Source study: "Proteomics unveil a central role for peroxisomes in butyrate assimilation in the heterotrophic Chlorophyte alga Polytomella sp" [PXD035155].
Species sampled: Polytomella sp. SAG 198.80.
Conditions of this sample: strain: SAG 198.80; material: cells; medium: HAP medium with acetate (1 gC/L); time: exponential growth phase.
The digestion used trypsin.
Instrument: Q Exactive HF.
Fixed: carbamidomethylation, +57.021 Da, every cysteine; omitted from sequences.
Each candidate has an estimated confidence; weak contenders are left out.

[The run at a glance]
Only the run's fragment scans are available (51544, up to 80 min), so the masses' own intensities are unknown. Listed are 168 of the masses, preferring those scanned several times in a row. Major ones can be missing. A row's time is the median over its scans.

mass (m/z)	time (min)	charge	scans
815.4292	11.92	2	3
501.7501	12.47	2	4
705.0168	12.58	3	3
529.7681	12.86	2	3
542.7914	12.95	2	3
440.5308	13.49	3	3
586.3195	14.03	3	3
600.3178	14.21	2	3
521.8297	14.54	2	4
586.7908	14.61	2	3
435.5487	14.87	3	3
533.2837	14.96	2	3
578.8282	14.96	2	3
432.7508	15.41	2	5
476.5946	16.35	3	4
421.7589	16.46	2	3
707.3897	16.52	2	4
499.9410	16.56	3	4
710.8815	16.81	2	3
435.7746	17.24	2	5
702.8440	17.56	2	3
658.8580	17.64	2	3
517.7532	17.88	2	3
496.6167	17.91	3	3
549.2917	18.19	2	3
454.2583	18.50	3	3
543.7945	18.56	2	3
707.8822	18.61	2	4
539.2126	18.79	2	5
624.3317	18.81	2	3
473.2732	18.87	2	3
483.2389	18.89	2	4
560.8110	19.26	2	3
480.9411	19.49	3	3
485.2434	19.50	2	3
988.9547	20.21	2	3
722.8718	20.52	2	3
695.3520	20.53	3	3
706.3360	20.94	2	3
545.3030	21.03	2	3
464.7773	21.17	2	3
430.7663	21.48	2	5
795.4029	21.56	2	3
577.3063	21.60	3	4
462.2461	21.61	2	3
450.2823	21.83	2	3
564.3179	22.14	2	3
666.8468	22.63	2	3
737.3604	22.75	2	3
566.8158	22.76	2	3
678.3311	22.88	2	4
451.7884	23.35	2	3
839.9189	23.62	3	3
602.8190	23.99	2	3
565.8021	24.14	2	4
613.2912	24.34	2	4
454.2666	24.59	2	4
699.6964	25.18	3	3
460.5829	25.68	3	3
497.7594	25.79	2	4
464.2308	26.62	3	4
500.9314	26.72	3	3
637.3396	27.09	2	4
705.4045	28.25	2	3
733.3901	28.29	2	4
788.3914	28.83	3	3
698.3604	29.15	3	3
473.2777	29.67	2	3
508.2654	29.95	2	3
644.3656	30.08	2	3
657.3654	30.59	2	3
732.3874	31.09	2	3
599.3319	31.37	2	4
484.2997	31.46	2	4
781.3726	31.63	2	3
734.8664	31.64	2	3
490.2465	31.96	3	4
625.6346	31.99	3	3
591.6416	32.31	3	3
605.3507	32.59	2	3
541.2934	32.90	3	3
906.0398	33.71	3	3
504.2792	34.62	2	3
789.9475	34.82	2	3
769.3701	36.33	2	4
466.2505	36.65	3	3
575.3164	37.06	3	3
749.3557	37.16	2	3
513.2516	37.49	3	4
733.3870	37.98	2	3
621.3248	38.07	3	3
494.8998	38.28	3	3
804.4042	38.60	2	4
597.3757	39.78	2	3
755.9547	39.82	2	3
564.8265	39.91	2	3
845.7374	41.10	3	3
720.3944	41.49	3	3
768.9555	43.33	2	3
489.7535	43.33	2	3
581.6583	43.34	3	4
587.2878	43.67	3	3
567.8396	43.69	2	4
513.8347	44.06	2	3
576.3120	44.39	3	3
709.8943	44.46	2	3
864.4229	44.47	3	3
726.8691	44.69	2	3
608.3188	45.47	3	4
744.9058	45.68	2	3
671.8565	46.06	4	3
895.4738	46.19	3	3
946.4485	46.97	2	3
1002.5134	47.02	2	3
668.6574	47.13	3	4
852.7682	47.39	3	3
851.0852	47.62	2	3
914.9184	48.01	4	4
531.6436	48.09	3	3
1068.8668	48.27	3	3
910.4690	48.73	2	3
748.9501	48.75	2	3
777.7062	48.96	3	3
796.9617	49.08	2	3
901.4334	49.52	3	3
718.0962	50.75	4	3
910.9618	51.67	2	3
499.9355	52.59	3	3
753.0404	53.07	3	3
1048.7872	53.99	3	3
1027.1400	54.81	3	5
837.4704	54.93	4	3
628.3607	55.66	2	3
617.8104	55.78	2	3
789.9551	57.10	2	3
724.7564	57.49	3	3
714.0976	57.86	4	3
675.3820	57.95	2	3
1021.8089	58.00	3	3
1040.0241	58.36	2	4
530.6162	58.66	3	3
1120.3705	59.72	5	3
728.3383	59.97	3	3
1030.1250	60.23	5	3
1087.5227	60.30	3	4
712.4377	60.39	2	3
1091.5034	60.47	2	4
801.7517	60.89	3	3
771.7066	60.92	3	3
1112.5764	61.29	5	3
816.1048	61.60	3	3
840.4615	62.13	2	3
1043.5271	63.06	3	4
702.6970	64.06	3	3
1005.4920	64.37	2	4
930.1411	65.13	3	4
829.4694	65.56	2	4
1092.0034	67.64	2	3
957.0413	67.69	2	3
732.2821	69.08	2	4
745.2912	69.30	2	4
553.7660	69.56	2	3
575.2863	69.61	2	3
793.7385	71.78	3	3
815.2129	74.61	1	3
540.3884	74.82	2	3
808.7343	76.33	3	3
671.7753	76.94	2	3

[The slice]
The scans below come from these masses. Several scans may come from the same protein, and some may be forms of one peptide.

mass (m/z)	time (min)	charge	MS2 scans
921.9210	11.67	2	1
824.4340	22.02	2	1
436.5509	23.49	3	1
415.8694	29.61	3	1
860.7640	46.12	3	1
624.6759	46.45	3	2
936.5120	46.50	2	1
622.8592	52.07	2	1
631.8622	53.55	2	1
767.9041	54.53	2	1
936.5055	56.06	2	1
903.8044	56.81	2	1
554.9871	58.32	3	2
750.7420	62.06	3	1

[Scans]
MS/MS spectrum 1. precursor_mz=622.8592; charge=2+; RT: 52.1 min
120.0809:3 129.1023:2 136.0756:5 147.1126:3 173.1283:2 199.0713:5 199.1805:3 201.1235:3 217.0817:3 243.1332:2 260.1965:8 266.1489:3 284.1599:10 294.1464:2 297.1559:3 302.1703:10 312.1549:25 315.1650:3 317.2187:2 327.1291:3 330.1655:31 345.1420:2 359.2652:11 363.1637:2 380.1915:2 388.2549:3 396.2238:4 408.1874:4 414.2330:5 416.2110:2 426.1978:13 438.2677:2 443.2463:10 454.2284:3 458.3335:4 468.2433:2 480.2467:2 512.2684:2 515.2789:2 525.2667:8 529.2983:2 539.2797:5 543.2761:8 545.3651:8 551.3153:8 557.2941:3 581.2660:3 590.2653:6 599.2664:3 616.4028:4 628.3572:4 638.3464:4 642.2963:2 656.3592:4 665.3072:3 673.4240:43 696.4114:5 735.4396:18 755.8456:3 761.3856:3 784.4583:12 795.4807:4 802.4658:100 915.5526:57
Best hit: [Acetyl]-SSLIEGASVVLK
Confidence: high
From: Sulphur transport domain-containing protein (PPAR00522_LOCUS16368, A0A7S0VCB4, Polytomella parva)
Interpreted peaks:
120.0809 3 n/a
129.1023 2 y1-H2O
136.0756 5 n/a
147.1126 3 y1
173.1283 2 SL-CO internal
199.0713 5 b2-H2O
199.1805 3 n/a
201.1235 3 SL internal
217.0817 3 b2
243.1332 2 IE internal
260.1965 8 y2
266.1489 3 n/a
284.1599 10 n/a
294.1464 2 n/a
297.1559 3 n/a
302.1703 10 a3
312.1549 25 b3-H2O
315.1650 3 GASV internal
317.2187 2 n/a
327.1291 3 n/a
330.1655 31 b3
345.1420 2 EGAS internal
359.2652 11 y3
363.1637 2 n/a
380.1915 2 n/a
388.2549 3 n/a
396.2238 4 n/a
408.1874 4 n/a
414.2330 5 n/a
416.2110 2 n/a
426.1978 13 n/a
438.2677 2 n/a
443.2463 10 b4
454.2284 3 n/a
458.3335 4 y4
468.2433 2 n/a
480.2467 2 n/a
512.2684 2 n/a
515.2789 2 n/a
525.2667 8 n/a
529.2983 2 n/a
539.2797 5 n/a
543.2761 8 n/a
545.3651 8 y5
551.3153 8 n/a
557.2941 3 n/a
581.2660 3 n/a
590.2653 6 n/a
599.2664 3 n/a
616.4028 4 y6
628.3572 4 n/a
638.3464 4 n/a
642.2963 2 n/a
656.3592 4 n/a
665.3072 3 n/a
673.4240 43 y7
696.4114 5 n/a
735.4396 18 n/a
755.8456 3 n/a
761.3856 3 n/a
784.4583 12 y8-H2O
795.4807 4 n/a
802.4658 100 y8
915.5526 57 y9

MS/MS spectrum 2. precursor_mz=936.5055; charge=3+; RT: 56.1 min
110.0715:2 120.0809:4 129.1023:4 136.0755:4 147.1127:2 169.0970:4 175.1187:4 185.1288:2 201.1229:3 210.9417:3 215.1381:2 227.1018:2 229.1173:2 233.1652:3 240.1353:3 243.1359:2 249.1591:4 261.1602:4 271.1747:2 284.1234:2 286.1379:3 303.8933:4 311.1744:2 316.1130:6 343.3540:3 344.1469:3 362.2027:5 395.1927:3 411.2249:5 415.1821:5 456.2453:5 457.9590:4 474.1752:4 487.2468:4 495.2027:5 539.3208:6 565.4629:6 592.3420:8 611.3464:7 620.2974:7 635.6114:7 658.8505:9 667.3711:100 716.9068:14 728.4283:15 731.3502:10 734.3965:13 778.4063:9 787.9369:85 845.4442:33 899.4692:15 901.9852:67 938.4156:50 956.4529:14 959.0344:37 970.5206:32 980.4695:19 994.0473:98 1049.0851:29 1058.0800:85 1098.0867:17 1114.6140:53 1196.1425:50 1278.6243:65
Best hit: ADEVYLQALLDAAVPPQAPLREQAAR via the M+2 peak
Confidence: fairly high
From: Uncharacterized protein (PPAR00522_LOCUS4017, A0A7S0US36, Polytomella parva)
Interpreted peaks:
110.0715 2 n/a
120.0809 4 n/a
129.1023 4 n/a
136.0755 4 imm. Y
147.1127 2 n/a
169.0970 4 AP internal
175.1187 4 y1
185.1288 2 AL internal
201.1229 3 EV-CO internal
210.9417 3 n/a
215.1381 2 n/a
227.1018 2 n/a
229.1173 2 EV internal
233.1652 3 n/a
240.1353 3 n/a
243.1359 2 n/a
249.1591 4 n/a
261.1602 4 n/a
271.1747 2 n/a
284.1234 2 n/a
286.1379 3 n/a
303.8933 4 n/a
311.1744 2 n/a
316.1130 6 b3
343.3540 3 n/a
344.1469 3 n/a
362.2027 5 n/a
395.1927 3 n/a
411.2249 5 n/a
415.1821 5 b4
456.2453 5 n/a
457.9590 4 n/a
474.1752 4 n/a
487.2468 4 n/a
495.2027 5 n/a
539.3208 6 n/a
565.4629 6 n/a
592.3420 8 n/a
611.3464 7 n/a
620.2974 7 n/a
635.6114 7 n/a
658.8505 9 y12-NH3^2
667.3711 100 y12^2
716.9068 14 y13^2
728.4283 15 n/a
731.3502 10 n/a
734.3965 13 n/a
778.4063 9 n/a
787.9369 85 y15^2
845.4442 33 y16^2
899.4692 15 n/a
901.9852 67 y17^2
938.4156 50 n/a
956.4529 14 n/a
959.0344 37 n/a
970.5206 32 n/a
980.4695 19 n/a
994.0473 98 y19^2
1049.0851 29 y20-H2O^2
1058.0800 85 y20^2
1098.0867 17 n/a
1114.6140 53 y21^2
1196.1425 50 y22^2
1278.6243 65 n/a

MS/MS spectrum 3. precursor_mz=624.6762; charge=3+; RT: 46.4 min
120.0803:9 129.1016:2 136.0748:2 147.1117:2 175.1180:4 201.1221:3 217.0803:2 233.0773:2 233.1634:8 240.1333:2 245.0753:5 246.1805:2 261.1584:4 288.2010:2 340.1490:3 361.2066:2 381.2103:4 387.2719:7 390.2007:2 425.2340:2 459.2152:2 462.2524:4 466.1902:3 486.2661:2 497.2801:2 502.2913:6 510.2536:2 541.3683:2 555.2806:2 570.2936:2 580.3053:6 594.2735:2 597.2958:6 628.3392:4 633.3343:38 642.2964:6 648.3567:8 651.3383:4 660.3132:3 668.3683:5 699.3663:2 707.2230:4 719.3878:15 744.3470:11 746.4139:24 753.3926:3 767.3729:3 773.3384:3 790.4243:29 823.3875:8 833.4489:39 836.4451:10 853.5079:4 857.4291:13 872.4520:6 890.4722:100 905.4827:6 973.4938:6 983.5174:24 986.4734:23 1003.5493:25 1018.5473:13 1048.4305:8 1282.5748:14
Best hit: AAGIANVAPAFVAASVTDVK
Confidence: fairly high
From: Sulphur transport domain-containing protein (PPAR00522_LOCUS16368, A0A7S0VCB4, Polytomella parva)
Interpreted peaks:
120.0803 9 imm. F
129.1016 2 y1-H2O
136.0748 2 n/a
147.1117 2 y1
175.1180 4 n/a
201.1221 3 n/a
217.0803 2 n/a
233.0773 2 n/a
233.1634 8 n/a
240.1333 2 APA internal
245.0753 5 n/a
246.1805 2 y2
261.1584 4 n/a
288.2010 2 n/a
340.1490 3 n/a
361.2066 2 y3
381.2103 4 n/a
387.2719 7 n/a
390.2007 2 n/a
425.2340 2 n/a
459.2152 2 n/a
462.2524 4 y4
466.1902 3 n/a
486.2661 2 PAFVA internal
497.2801 2 n/a
502.2913 6 n/a
510.2536 2 n/a
541.3683 2 n/a
555.2806 2 n/a
570.2936 2 n/a
580.3053 6 b7-NH3
594.2735 2 n/a
597.2958 6 n/a
628.3392 4 n/a
633.3343 38 n/a
642.2964 6 n/a
648.3567 8 y6
651.3383 4 b8-NH3
660.3132 3 n/a
668.3683 5 b8
699.3663 2 n/a
707.2230 4 n/a
719.3878 15 y7
744.3470 11 n/a
746.4139 24 n/a
753.3926 3 n/a
767.3729 3 n/a
773.3384 3 n/a
790.4243 29 y8
823.3875 8 n/a
833.4489 39 n/a
836.4451 10 n/a
853.5079 4 n/a
857.4291 13 n/a
872.4520 6 n/a
890.4722 100 n/a
905.4827 6 n/a
973.4938 6 n/a
983.5174 24 b11
986.4734 23 n/a
1003.5493 25 n/a
1018.5473 13 y10-H2O
1048.4305 8 n/a
1282.5748 14 n/a

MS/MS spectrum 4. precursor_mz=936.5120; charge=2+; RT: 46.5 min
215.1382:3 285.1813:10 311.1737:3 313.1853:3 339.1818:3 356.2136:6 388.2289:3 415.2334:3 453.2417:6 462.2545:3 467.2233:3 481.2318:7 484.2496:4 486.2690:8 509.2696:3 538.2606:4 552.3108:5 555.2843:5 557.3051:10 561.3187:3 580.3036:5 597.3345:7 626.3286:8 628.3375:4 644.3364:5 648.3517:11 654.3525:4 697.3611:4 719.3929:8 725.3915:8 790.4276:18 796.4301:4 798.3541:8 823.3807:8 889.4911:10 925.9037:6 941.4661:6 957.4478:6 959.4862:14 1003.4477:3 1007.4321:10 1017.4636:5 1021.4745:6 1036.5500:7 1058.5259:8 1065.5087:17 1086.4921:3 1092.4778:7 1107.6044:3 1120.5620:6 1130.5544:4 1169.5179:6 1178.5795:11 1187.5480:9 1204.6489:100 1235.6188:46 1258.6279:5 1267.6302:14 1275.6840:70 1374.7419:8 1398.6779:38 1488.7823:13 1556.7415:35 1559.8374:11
Same neutral mass as scan 3, in a different charge state and at about the same time. Recurring here: that scan's y4, y6, y7 and y8.
Best hit: AAGIANVAPAFVAASVTDVK
Confidence: high
From: Sulphur transport domain-containing protein (PPAR00522_LOCUS16368, A0A7S0VCB4, Polytomella parva)
Interpreted peaks:
215.1382 3 n/a
285.1813 10 n/a
311.1737 3 n/a
313.1853 3 b4
339.1818 3 n/a
356.2136 6 n/a
388.2289 3 n/a
415.2334 3 PAFV internal
453.2417 6 n/a
462.2545 3 y4
467.2233 3 n/a
481.2318 7 b6-NH3
484.2496 4 n/a
486.2690 8 PAFVA internal
509.2696 3 n/a
538.2606 4 n/a
552.3108 5 n/a
555.2843 5 n/a
557.3051 10 PAFVAA internal
561.3187 3 y5
580.3036 5 b7-NH3
597.3345 7 b7
626.3286 8 n/a
628.3375 4 n/a
644.3364 5 n/a
648.3517 11 y6
654.3525 4 n/a
697.3611 4 n/a
719.3929 8 y7
725.3915 8 n/a
790.4276 18 y8
796.4301 4 n/a
798.3541 8 n/a
823.3807 8 n/a
889.4911 10 y9
925.9037 6 n/a
941.4661 6 n/a
957.4478 6 n/a
959.4862 14 n/a
1003.4477 3 n/a
1007.4321 10 n/a
1017.4636 5 n/a
1021.4745 6 n/a
1036.5500 7 y10
1058.5259 8 n/a
1065.5087 17 n/a
1086.4921 3 n/a
1092.4778 7 n/a
1107.6044 3 y11
1120.5620 6 n/a
1130.5544 4 n/a
1169.5179 6 n/a
1178.5795 11 n/a
1187.5480 9 n/a
1204.6489 100 y12
1235.6188 46 n/a
1258.6279 5 n/a
1267.6302 14 n/a
1275.6840 70 y13
1374.7419 8 y14
1398.6779 38 n/a
1488.7823 13 y15
1556.7415 35 n/a
1559.8374 11 y16

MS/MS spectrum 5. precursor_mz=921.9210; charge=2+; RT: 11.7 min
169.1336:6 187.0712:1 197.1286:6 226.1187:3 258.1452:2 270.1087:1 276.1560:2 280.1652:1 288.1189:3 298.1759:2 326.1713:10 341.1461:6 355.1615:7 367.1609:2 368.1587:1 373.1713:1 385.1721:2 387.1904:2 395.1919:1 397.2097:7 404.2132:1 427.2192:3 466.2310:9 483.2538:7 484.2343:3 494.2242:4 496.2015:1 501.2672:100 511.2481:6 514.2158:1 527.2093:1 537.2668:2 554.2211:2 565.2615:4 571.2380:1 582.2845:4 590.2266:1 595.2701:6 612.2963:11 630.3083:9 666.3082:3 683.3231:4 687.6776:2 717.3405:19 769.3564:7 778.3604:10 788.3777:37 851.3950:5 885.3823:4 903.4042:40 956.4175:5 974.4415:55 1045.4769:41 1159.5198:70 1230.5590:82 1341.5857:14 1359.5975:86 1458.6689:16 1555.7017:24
Best hit: ADTPVEANAADASEPQEK
Confidence: high
From: Uncharacterized protein (PPAR00522_LOCUS2978, A0A7S0UTY1, Polytomella parva)
Interpreted peaks:
169.1336 6 PV-CO internal
187.0712 1 b2
197.1286 6 PV internal
226.1187 3 PQ internal
258.1452 2 y2-H2O
270.1087 1 b3-H2O
276.1560 2 y2
280.1652 1 TPV-H2O internal
288.1189 3 b3
298.1759 2 TPV internal
326.1713 10 PVE internal
341.1461 6 n/a
355.1615 7 EPQ internal
367.1609 2 b4-H2O
368.1587 1 n/a
373.1713 1 n/a
385.1721 2 b4
387.1904 2 y3-NH3
395.1919 1 n/a
397.2097 7 PVEA internal
404.2132 1 y3
427.2192 3 TPVE internal
466.2310 9 b5-H2O
483.2538 7 y4-H2O
484.2343 3 b5
494.2242 4 n/a
496.2015 1 n/a
501.2672 100 y4
511.2481 6 PVEAN internal
514.2158 1 n/a
527.2093 1 n/a
537.2668 2 n/a
554.2211 2 n/a
565.2615 4 n/a
571.2380 1 n/a
582.2845 4 PVEANA internal
590.2266 1 n/a
595.2701 6 b6-H2O
612.2963 11 y5-H2O
630.3083 9 y5
666.3082 3 b7-H2O
683.3231 4 n/a
687.6776 2 n/a
717.3405 19 y6
769.3564 7 y15-H2O^2
778.3604 10 y15^2
788.3777 37 y7
851.3950 5 b9-H2O
885.3823 4 n/a
903.4042 40 y8
956.4175 5 n/a
974.4415 55 y9
1045.4769 41 y10
1159.5198 70 y11
1230.5590 82 y12
1341.5857 14 y13-H2O
1359.5975 86 y13
1458.6689 16 y14
1555.7017 24 n/a

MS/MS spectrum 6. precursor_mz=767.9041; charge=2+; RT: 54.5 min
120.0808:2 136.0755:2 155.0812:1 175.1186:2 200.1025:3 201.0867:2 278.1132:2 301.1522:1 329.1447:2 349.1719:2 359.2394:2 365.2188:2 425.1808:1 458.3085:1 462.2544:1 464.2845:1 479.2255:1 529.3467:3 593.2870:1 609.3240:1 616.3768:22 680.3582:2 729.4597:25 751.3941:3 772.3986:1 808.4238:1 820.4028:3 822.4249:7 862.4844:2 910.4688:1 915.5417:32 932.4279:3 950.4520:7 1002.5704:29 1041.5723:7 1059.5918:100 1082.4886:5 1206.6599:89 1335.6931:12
Best hit: GAAEFGSWISAVALR
Confidence: high
From: Uncharacterized protein (PPAR00522_LOCUS4017, A0A7S0US36, Polytomella parva)
Interpreted peaks:
120.0808 2 imm. F
136.0755 2 n/a
155.0812 1 n/a
175.1186 2 y1
200.1025 3 b3
201.0867 2 AE internal
278.1132 2 n/a
301.1522 1 a4
329.1447 2 b4
349.1719 2 n/a
359.2394 2 y3
365.2188 2 n/a
425.1808 1 n/a
458.3085 1 y4
462.2544 1 n/a
464.2845 1 n/a
479.2255 1 n/a
529.3467 3 y5
593.2870 1 n/a
609.3240 1 n/a
616.3768 22 y6
680.3582 2 n/a
729.4597 25 y7
751.3941 3 n/a
772.3986 1 n/a
808.4238 1 n/a
820.4028 3 n/a
822.4249 7 n/a
862.4844 2 n/a
910.4688 1 n/a
915.5417 32 y8
932.4279 3 n/a
950.4520 7 n/a
1002.5704 29 y9
1041.5723 7 y10-H2O
1059.5918 100 y10
1082.4886 5 n/a
1206.6599 89 y11
1335.6931 12 y12

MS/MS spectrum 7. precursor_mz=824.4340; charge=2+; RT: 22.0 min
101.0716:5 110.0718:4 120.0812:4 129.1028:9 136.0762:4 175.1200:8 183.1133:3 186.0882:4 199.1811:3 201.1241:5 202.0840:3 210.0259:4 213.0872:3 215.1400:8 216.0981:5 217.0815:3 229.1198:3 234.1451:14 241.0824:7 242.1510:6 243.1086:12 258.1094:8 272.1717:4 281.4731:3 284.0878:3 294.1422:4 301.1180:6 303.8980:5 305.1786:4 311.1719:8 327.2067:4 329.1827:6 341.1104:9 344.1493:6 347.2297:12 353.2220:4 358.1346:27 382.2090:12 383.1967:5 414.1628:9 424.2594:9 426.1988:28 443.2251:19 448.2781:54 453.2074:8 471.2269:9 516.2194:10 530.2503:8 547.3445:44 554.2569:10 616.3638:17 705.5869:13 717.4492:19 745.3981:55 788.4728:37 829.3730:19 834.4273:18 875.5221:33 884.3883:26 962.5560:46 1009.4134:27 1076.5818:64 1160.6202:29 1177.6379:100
Best hit: GGQDLTNSSAAVVTLSK
Confidence: high
From: Uncharacterized protein (PPAR00522_LOCUS5818, A0A7S0UYC4, Polytomella parva)
Interpreted peaks:
101.0716 5 imm. Q
110.0718 4 n/a
120.0812 4 n/a
129.1028 9 y1-H2O
136.0762 4 n/a
175.1200 8 n/a
183.1133 3 VT-H2O internal
186.0882 4 GQ internal
199.1811 3 n/a
201.1241 5 VT internal
202.0840 3 NS internal
210.0259 4 n/a
213.0872 3 n/a
215.1400 8 LT internal
216.0981 5 TN internal
217.0815 3 n/a
229.1198 3 DL internal
234.1451 14 y2
241.0824 7 n/a
242.1510 6 AAV internal
243.1086 12 b3
258.1094 8 n/a
272.1717 4 n/a
281.4731 3 n/a
284.0878 3 n/a
294.1422 4 n/a
301.1180 6 n/a
303.8980 5 n/a
305.1786 4 n/a
311.1719 8 LTN-H2O internal
327.2067 4 n/a
329.1827 6 LTN internal
341.1104 9 b4-NH3
344.1493 6 n/a
347.2297 12 y3
353.2220 4 n/a
358.1346 27 b4
382.2090 12 n/a
383.1967 5 n/a
414.1628 9 n/a
424.2594 9 n/a
426.1988 28 n/a
443.2251 19 a5
448.2781 54 y4
453.2074 8 b5-H2O
471.2269 9 b5
516.2194 10 n/a
530.2503 8 n/a
547.3445 44 y5
554.2569 10 b6-H2O
616.3638 17 n/a
705.5869 13 n/a
717.4492 19 y7
745.3981 55 n/a
788.4728 37 y8
829.3730 19 n/a
834.4273 18 n/a
875.5221 33 y9
884.3883 26 n/a
962.5560 46 y10
1009.4134 27 n/a
1076.5818 64 y11
1160.6202 29 y12-NH3
1177.6379 100 y12

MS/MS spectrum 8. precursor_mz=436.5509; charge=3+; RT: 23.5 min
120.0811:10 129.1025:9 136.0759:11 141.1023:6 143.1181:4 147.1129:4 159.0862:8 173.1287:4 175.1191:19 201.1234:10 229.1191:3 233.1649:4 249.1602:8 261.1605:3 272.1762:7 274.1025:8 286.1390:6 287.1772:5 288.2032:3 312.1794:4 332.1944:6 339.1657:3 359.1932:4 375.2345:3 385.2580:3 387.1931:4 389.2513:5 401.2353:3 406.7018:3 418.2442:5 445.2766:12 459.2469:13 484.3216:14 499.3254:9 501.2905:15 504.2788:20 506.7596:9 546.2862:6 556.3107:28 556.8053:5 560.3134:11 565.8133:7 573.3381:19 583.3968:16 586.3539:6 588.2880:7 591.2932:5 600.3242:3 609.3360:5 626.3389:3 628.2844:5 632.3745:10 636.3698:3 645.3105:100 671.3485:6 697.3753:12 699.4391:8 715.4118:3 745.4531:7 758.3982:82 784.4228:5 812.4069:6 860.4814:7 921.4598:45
Best hit: TGDIYLGEFHR
Confidence: high
From: Uncharacterized protein (PPAR00522_LOCUS22304, A0A7S0VQ68, Polytomella parva)
Interpreted peaks:
120.0811 10 imm. F
129.1025 9 n/a
136.0759 11 imm. Y
141.1023 6 n/a
143.1181 4 n/a
147.1129 4 n/a
159.0862 8 n/a
173.1287 4 n/a
175.1191 19 y1
201.1234 10 DI-CO internal
229.1191 3 DI internal
233.1649 4 n/a
249.1602 8 n/a
261.1605 3 n/a
272.1762 7 n/a
274.1025 8 b3
286.1390 6 y4-NH3^2
287.1772 5 n/a
288.2032 3 n/a
312.1794 4 y2
332.1944 6 n/a
339.1657 3 n/a
359.1932 4 a4
375.2345 3 n/a
385.2580 3 n/a
387.1931 4 b4
389.2513 5 n/a
401.2353 3 n/a
406.7018 3 n/a
418.2442 5 n/a
445.2766 12 n/a
459.2469 13 y3
484.3216 14 n/a
499.3254 9 n/a
501.2905 15 n/a
504.2788 20 n/a
506.7596 9 n/a
546.2862 6 n/a
556.3107 28 n/a
556.8053 5 n/a
560.3134 11 n/a
565.8133 7 n/a
573.3381 19 n/a
583.3968 16 n/a
586.3539 6 n/a
588.2880 7 y4
591.2932 5 n/a
600.3242 3 n/a
609.3360 5 n/a
626.3389 3 n/a
628.2844 5 y5-NH3
632.3745 10 n/a
636.3698 3 n/a
645.3105 100 y5
671.3485 6 n/a
697.3753 12 n/a
699.4391 8 n/a
715.4118 3 n/a
745.4531 7 n/a
758.3982 82 y6
784.4228 5 n/a
812.4069 6 n/a
860.4814 7 n/a
921.4598 45 y7

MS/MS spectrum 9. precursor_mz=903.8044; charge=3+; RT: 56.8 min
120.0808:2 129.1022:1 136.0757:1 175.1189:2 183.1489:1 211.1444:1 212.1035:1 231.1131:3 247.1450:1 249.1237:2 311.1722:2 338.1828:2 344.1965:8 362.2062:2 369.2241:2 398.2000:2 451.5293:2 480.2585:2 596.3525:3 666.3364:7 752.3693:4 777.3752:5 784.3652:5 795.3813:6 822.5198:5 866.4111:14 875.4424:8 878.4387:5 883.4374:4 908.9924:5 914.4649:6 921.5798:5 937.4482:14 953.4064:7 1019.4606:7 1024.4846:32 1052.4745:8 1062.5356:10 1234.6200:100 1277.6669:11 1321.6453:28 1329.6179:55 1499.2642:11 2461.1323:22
Best hit: DKLNQYLLATNLSPLSAAEWAAYR via the M+1 peak
Confidence: medium
Other candidates: DKLN[Deamidated]QYLLATNLSPLSAAEWAAYR - very low; DKLNQYLLATN[Deamidated]LSPLSAAEWAAYR - very low
The extra dalton could be deamidation or an isotope peak.
From: Uncharacterized protein (PPAR00522_LOCUS4017, A0A7S0US36, Polytomella parva)
Interpreted peaks for the leading candidate:
120.0808 2 n/a
129.1022 1 n/a
136.0757 1 imm. Y
175.1189 2 y1
183.1489 1 PL-CO internal
211.1444 1 PL internal
212.1035 1 n/a
231.1131 3 n/a
247.1450 1 n/a
249.1237 2 n/a
311.1722 2 n/a
338.1828 2 y2
344.1965 8 n/a
362.2062 2 n/a
369.2241 2 n/a
398.2000 2 y6^2
451.5293 2 n/a
480.2585 2 y4
596.3525 3 n/a
666.3364 7 y5
752.3693 4 n/a
777.3752 5 y6-H2O
784.3652 5 n/a
795.3813 6 y6
822.5198 5 n/a
866.4111 14 y7
875.4424 8 n/a
878.4387 5 n/a
883.4374 4 n/a
908.9924 5 n/a
914.4649 6 n/a
921.5798 5 n/a
937.4482 14 y8
953.4064 7 n/a
1019.4606 7 n/a
1024.4846 32 y9
1052.4745 8 n/a
1062.5356 10 n/a
1234.6200 100 y11
1277.6669 11 n/a
1321.6453 28 y12
1329.6179 55 n/a
1499.2642 11 n/a
2461.1323 22 n/a

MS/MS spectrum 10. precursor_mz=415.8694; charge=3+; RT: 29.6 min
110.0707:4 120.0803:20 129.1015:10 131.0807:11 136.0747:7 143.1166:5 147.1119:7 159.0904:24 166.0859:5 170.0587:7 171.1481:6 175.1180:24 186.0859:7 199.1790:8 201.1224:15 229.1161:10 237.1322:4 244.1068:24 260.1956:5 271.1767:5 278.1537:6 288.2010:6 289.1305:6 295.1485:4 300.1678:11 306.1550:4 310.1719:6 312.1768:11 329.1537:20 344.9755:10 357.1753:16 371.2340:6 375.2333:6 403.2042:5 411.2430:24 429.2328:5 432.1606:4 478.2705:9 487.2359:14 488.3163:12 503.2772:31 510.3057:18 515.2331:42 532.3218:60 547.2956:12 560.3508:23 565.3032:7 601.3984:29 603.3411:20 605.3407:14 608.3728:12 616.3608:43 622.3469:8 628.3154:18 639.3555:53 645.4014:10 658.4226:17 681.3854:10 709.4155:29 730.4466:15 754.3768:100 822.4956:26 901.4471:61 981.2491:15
Best hit: SAWFDEVVHR
Confidence: high
From: Uncharacterized protein (PPAR00522_LOCUS10929, A0A7S0UXA8, Polytomella parva)
Interpreted peaks:
110.0707 4 imm. H
120.0803 20 imm. F
129.1015 10 n/a
131.0807 11 a2
136.0747 7 n/a
143.1166 5 n/a
147.1119 7 n/a
159.0904 24 imm. W
166.0859 5 n/a
170.0587 7 n/a
171.1481 6 n/a
175.1180 24 y1
186.0859 7 n/a
199.1790 8 n/a
201.1224 15 n/a
229.1161 10 n/a
237.1322 4 n/a
244.1068 24 n/a
260.1956 5 n/a
271.1767 5 n/a
278.1537 6 n/a
288.2010 6 n/a
289.1305 6 n/a
295.1485 4 y2-NH3
300.1678 11 n/a
306.1550 4 n/a
310.1719 6 n/a
312.1768 11 y2
329.1537 20 n/a
344.9755 10 n/a
357.1753 16 n/a
371.2340 6 n/a
375.2333 6 n/a
403.2042 5 n/a
411.2430 24 y3
429.2328 5 n/a
432.1606 4 n/a
478.2705 9 n/a
487.2359 14 n/a
488.3163 12 n/a
503.2772 31 n/a
510.3057 18 y4
515.2331 42 n/a
532.3218 60 n/a
547.2956 12 n/a
560.3508 23 n/a
565.3032 7 n/a
601.3984 29 n/a
603.3411 20 n/a
605.3407 14 n/a
608.3728 12 n/a
616.3608 43 n/a
622.3469 8 n/a
628.3154 18 n/a
639.3555 53 y5
645.4014 10 n/a
658.4226 17 n/a
681.3854 10 n/a
709.4155 29 n/a
730.4466 15 n/a
754.3768 100 y6
822.4956 26 n/a
901.4471 61 y7
981.2491 15 n/a

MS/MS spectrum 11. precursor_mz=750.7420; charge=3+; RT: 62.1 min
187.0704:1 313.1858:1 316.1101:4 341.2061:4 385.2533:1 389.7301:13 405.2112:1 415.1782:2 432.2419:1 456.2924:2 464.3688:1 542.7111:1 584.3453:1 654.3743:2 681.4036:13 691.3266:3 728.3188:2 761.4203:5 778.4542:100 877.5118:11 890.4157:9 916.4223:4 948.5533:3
Best hit: ADEVYLQALLDAAVPPQAPLR
Confidence: high
From: Uncharacterized protein (PPAR00522_LOCUS4017, A0A7S0US36, Polytomella parva)
Interpreted peaks:
187.0704 1 b2
313.1858 1 LQA internal
316.1101 4 b3
341.2061 4 y6^2
385.2533 1 y3
389.7301 13 y7^2
405.2112 1 YLQ internal
415.1782 2 b4
432.2419 1 n/a
456.2924 2 y4
464.3688 1 n/a
542.7111 1 n/a
584.3453 1 y5
654.3743 2 n/a
681.4036 13 y6
691.3266 3 b6
728.3188 2 n/a
761.4203 5 y7-NH3
778.4542 100 y7
877.5118 11 y8
890.4157 9 b8
916.4223 4 n/a
948.5533 3 y9

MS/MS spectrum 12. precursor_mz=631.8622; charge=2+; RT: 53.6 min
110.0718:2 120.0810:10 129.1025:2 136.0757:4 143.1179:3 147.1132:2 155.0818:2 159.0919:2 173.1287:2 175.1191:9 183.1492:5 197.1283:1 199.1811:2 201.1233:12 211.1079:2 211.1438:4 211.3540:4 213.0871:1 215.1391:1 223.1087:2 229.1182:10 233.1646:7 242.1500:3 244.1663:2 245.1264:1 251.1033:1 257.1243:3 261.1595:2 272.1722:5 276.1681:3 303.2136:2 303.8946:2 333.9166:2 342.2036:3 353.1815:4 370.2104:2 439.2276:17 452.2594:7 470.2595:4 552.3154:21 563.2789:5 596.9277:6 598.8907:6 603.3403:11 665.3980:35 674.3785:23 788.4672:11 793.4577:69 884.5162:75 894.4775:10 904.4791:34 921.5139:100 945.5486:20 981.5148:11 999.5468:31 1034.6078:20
Best hit: DLIQQLLYTR
Confidence: high
From: DNA2/NAM7 helicase-like C-terminal domain-containing protein (PPAR00522_LOCUS17989, A0A7S0VD58, Polytomella parva)
Interpreted peaks:
110.0718 2 n/a
120.0810 10 n/a
129.1025 2 n/a
136.0757 4 imm. Y
143.1179 3 n/a
147.1132 2 n/a
155.0818 2 n/a
159.0919 2 n/a
173.1287 2 n/a
175.1191 9 y1
183.1492 5 n/a
197.1283 1 n/a
199.1811 2 n/a
201.1233 12 a2
211.1079 2 b2-H2O
211.1438 4 n/a
211.3540 4 n/a
213.0871 1 n/a
215.1391 1 n/a
223.1087 2 n/a
229.1182 10 b2
233.1646 7 n/a
242.1500 3 IQ internal
244.1663 2 n/a
245.1264 1 n/a
251.1033 1 n/a
257.1243 3 QQ internal
261.1595 2 n/a
272.1722 5 n/a
276.1681 3 y2
303.2136 2 n/a
303.8946 2 n/a
333.9166 2 n/a
342.2036 3 b3
353.1815 4 n/a
370.2104 2 IQQ internal
439.2276 17 y3
452.2594 7 y7-H2O^2
470.2595 4 b4
552.3154 21 y4
563.2789 5 n/a
596.9277 6 n/a
598.8907 6 n/a
603.3403 11 n/a
665.3980 35 y5
674.3785 23 n/a
788.4672 11 n/a
793.4577 69 y6
884.5162 75 n/a
894.4775 10 n/a
904.4791 34 y7-NH3
921.5139 100 y7
945.5486 20 n/a
981.5148 11 n/a
999.5468 31 n/a
1034.6078 20 y8

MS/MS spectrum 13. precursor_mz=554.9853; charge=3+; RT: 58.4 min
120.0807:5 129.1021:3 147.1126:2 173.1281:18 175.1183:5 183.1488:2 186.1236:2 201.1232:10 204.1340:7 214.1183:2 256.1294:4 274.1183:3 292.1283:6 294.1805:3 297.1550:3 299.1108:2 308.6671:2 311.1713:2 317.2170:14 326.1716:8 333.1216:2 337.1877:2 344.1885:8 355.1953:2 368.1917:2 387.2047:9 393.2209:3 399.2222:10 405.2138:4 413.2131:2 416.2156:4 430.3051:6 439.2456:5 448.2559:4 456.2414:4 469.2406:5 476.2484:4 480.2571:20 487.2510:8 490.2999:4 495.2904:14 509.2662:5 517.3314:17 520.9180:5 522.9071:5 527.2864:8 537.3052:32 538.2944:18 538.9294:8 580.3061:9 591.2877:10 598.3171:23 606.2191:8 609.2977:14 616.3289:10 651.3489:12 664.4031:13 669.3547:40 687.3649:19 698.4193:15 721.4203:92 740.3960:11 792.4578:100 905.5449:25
Best hit: TVATTAAAAIAGFSLLGK
Confidence: high
From: Sulphur transport domain-containing protein (PPAR00522_LOCUS16368, A0A7S0VCB4, Polytomella parva)
Interpreted peaks:
120.0807 5 imm. F
129.1021 3 y1-H2O
147.1126 2 y1
173.1281 18 a2
175.1183 5 n/a
183.1488 2 n/a
186.1236 2 y2-H2O
201.1232 10 b2
204.1340 7 y2
214.1183 2 AAA internal
256.1294 4 n/a
274.1183 3 GFS-H2O internal
292.1283 6 GFS internal
294.1805 3 n/a
297.1550 3 n/a
299.1108 2 n/a
308.6671 2 n/a
311.1713 2 n/a
317.2170 14 y3
326.1716 8 n/a
333.1216 2 n/a
337.1877 2 n/a
344.1885 8 n/a
355.1953 2 b4-H2O
368.1917 2 n/a
387.2047 9 n/a
393.2209 3 n/a
399.2222 10 n/a
405.2138 4 GFSL internal
413.2131 2 n/a
416.2156 4 n/a
430.3051 6 y4
439.2456 5 n/a
448.2559 4 n/a
456.2414 4 b5-H2O
469.2406 5 n/a
476.2484 4 n/a
480.2571 20 n/a
487.2510 8 n/a
490.2999 4 n/a
495.2904 14 n/a
509.2662 5 n/a
517.3314 17 y5
520.9180 5 n/a
522.9071 5 n/a
527.2864 8 b6-H2O
537.3052 32 n/a
538.2944 18 n/a
538.9294 8 n/a
580.3061 9 n/a
591.2877 10 n/a
598.3171 23 b7-H2O
606.2191 8 n/a
609.2977 14 n/a
616.3289 10 b7
651.3489 12 n/a
664.4031 13 y6
669.3547 40 b8-H2O
687.3649 19 b8
698.4193 15 n/a
721.4203 92 y7
740.3960 11 b9-H2O
792.4578 100 y8
905.5449 25 y9

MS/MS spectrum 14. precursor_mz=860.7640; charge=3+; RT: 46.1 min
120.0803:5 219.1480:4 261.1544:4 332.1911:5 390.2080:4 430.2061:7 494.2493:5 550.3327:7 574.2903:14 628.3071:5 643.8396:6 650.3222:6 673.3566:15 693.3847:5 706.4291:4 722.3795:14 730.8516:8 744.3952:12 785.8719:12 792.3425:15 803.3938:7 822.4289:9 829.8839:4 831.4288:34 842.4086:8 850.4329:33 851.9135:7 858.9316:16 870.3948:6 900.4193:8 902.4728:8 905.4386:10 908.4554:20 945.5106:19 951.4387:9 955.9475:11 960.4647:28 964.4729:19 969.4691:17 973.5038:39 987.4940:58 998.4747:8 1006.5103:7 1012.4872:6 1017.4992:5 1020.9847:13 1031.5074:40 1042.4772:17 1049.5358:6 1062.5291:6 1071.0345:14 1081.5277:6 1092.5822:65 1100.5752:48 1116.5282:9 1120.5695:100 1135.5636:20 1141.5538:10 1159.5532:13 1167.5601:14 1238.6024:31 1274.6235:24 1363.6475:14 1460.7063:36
Best hit: NALAAVLQAASSTGSPVHLSEADQSR
Confidence: fairly high
From: Uncharacterized protein (PPAR00522_LOCUS5818, A0A7S0UYC4, Polytomella parva)
Interpreted peaks:
120.0803 5 n/a
219.1480 4 n/a
261.1544 4 n/a
332.1911 5 n/a
390.2080 4 y3
430.2061 7 n/a
494.2493 5 n/a
550.3327 7 n/a
574.2903 14 n/a
628.3071 5 n/a
643.8396 6 n/a
650.3222 6 n/a
673.3566 15 n/a
693.3847 5 n/a
706.4291 4 n/a
722.3795 14 n/a
730.8516 8 n/a
744.3952 12 n/a
785.8719 12 y15^2
792.3425 15 y7
803.3938 7 n/a
822.4289 9 n/a
829.8839 4 n/a
831.4288 34 n/a
842.4086 8 n/a
850.4329 33 n/a
851.9135 7 n/a
858.9316 16 n/a
870.3948 6 n/a
900.4193 8 y18^2
902.4728 8 n/a
905.4386 10 y8
908.4554 20 n/a
945.5106 19 n/a
951.4387 9 n/a
955.9475 11 y19-NH3^2
960.4647 28 n/a
964.4729 19 y19^2
969.4691 17 n/a
973.5038 39 n/a
987.4940 58 n/a
998.4747 8 n/a
1006.5103 7 n/a
1012.4872 6 y20-NH3^2
1017.4992 5 n/a
1020.9847 13 y20^2
1031.5074 40 n/a
1042.4772 17 y9
1049.5358 6 n/a
1062.5291 6 n/a
1071.0345 14 n/a
1081.5277 6 n/a
1092.5822 65 n/a
1100.5752 48 n/a
1116.5282 9 n/a
1120.5695 100 n/a
1135.5636 20 n/a
1141.5538 10 y10
1159.5532 13 n/a
1167.5601 14 n/a
1238.6024 31 y11
1274.6235 24 n/a
1363.6475 14 n/a
1460.7063 36 n/a

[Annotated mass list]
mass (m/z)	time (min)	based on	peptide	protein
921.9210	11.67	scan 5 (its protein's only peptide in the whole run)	ADTPVEANAADASEPQEK	Uncharacterized protein (A0A7S0UTY1) (rests on one peptide)
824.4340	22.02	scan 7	GGQDLTNSSAAVVTLSK	Uncharacterized protein (A0A7S0UYC4)
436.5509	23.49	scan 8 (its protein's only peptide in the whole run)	TGDIYLGEFHR	Uncharacterized protein (A0A7S0VQ68) (rests on one peptide)
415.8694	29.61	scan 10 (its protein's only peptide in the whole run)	SAWFDEVVHR	Uncharacterized protein (A0A7S0UXA8) (rests on one peptide)
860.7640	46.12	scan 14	NALAAVLQAASSTGSPVHLSEADQSR	Uncharacterized protein (A0A7S0UYC4)
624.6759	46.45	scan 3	AAGIANVAPAFVAASVTDVK	Sulphur transport domain-containing protein (A0A7S0VCB4)
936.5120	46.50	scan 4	AAGIANVAPAFVAASVTDVK	Sulphur transport domain-containing protein (A0A7S0VCB4)
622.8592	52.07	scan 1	[Acetyl]-SSLIEGASVVLK	Sulphur transport domain-containing protein (A0A7S0VCB4)
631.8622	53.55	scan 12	DLIQQLLYTR	DNA2/NAM7 helicase-like C-terminal domain-containing protein (A0A7S0VD58)
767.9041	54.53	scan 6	GAAEFGSWISAVALR	Uncharacterized protein (A0A7S0US36)
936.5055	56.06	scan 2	ADEVYLQALLDAAVPPQAPLREQAAR via the M+2 peak	Uncharacterized protein (A0A7S0US36)
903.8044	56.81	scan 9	DKLNQYLLATNLSPLSAAEWAAYR via the M+1 peak (uncertain)	Uncharacterized protein (A0A7S0US36)
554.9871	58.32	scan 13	TVATTAAAAIAGFSLLGK	Sulphur transport domain-containing protein (A0A7S0VCB4)
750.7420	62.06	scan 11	ADEVYLQALLDAAVPPQAPLR	Uncharacterized protein (A0A7S0US36)

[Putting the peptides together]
- Scans 1, 3, 4 and 13: 3 peptides of Sulphur transport domain-containing protein (PPAR00522_LOCUS16368, A0A7S0VCB4, Polytomella parva). These scans cover residues 2-13 and 149-186 of its 361 residues.
- Scans 2, 6, 9 and 11: 4 peptides of Uncharacterized protein (PPAR00522_LOCUS4017, A0A7S0US36, Polytomella parva). These scans cover residues 39-53, 139-162 and 193-218 of its 313 residues.
- Scans 7 and 14: 2 peptides of Uncharacterized protein (PPAR00522_LOCUS5818, A0A7S0UYC4, Polytomella parva). These scans cover residues 13-29 and 343-368 of its 517 residues.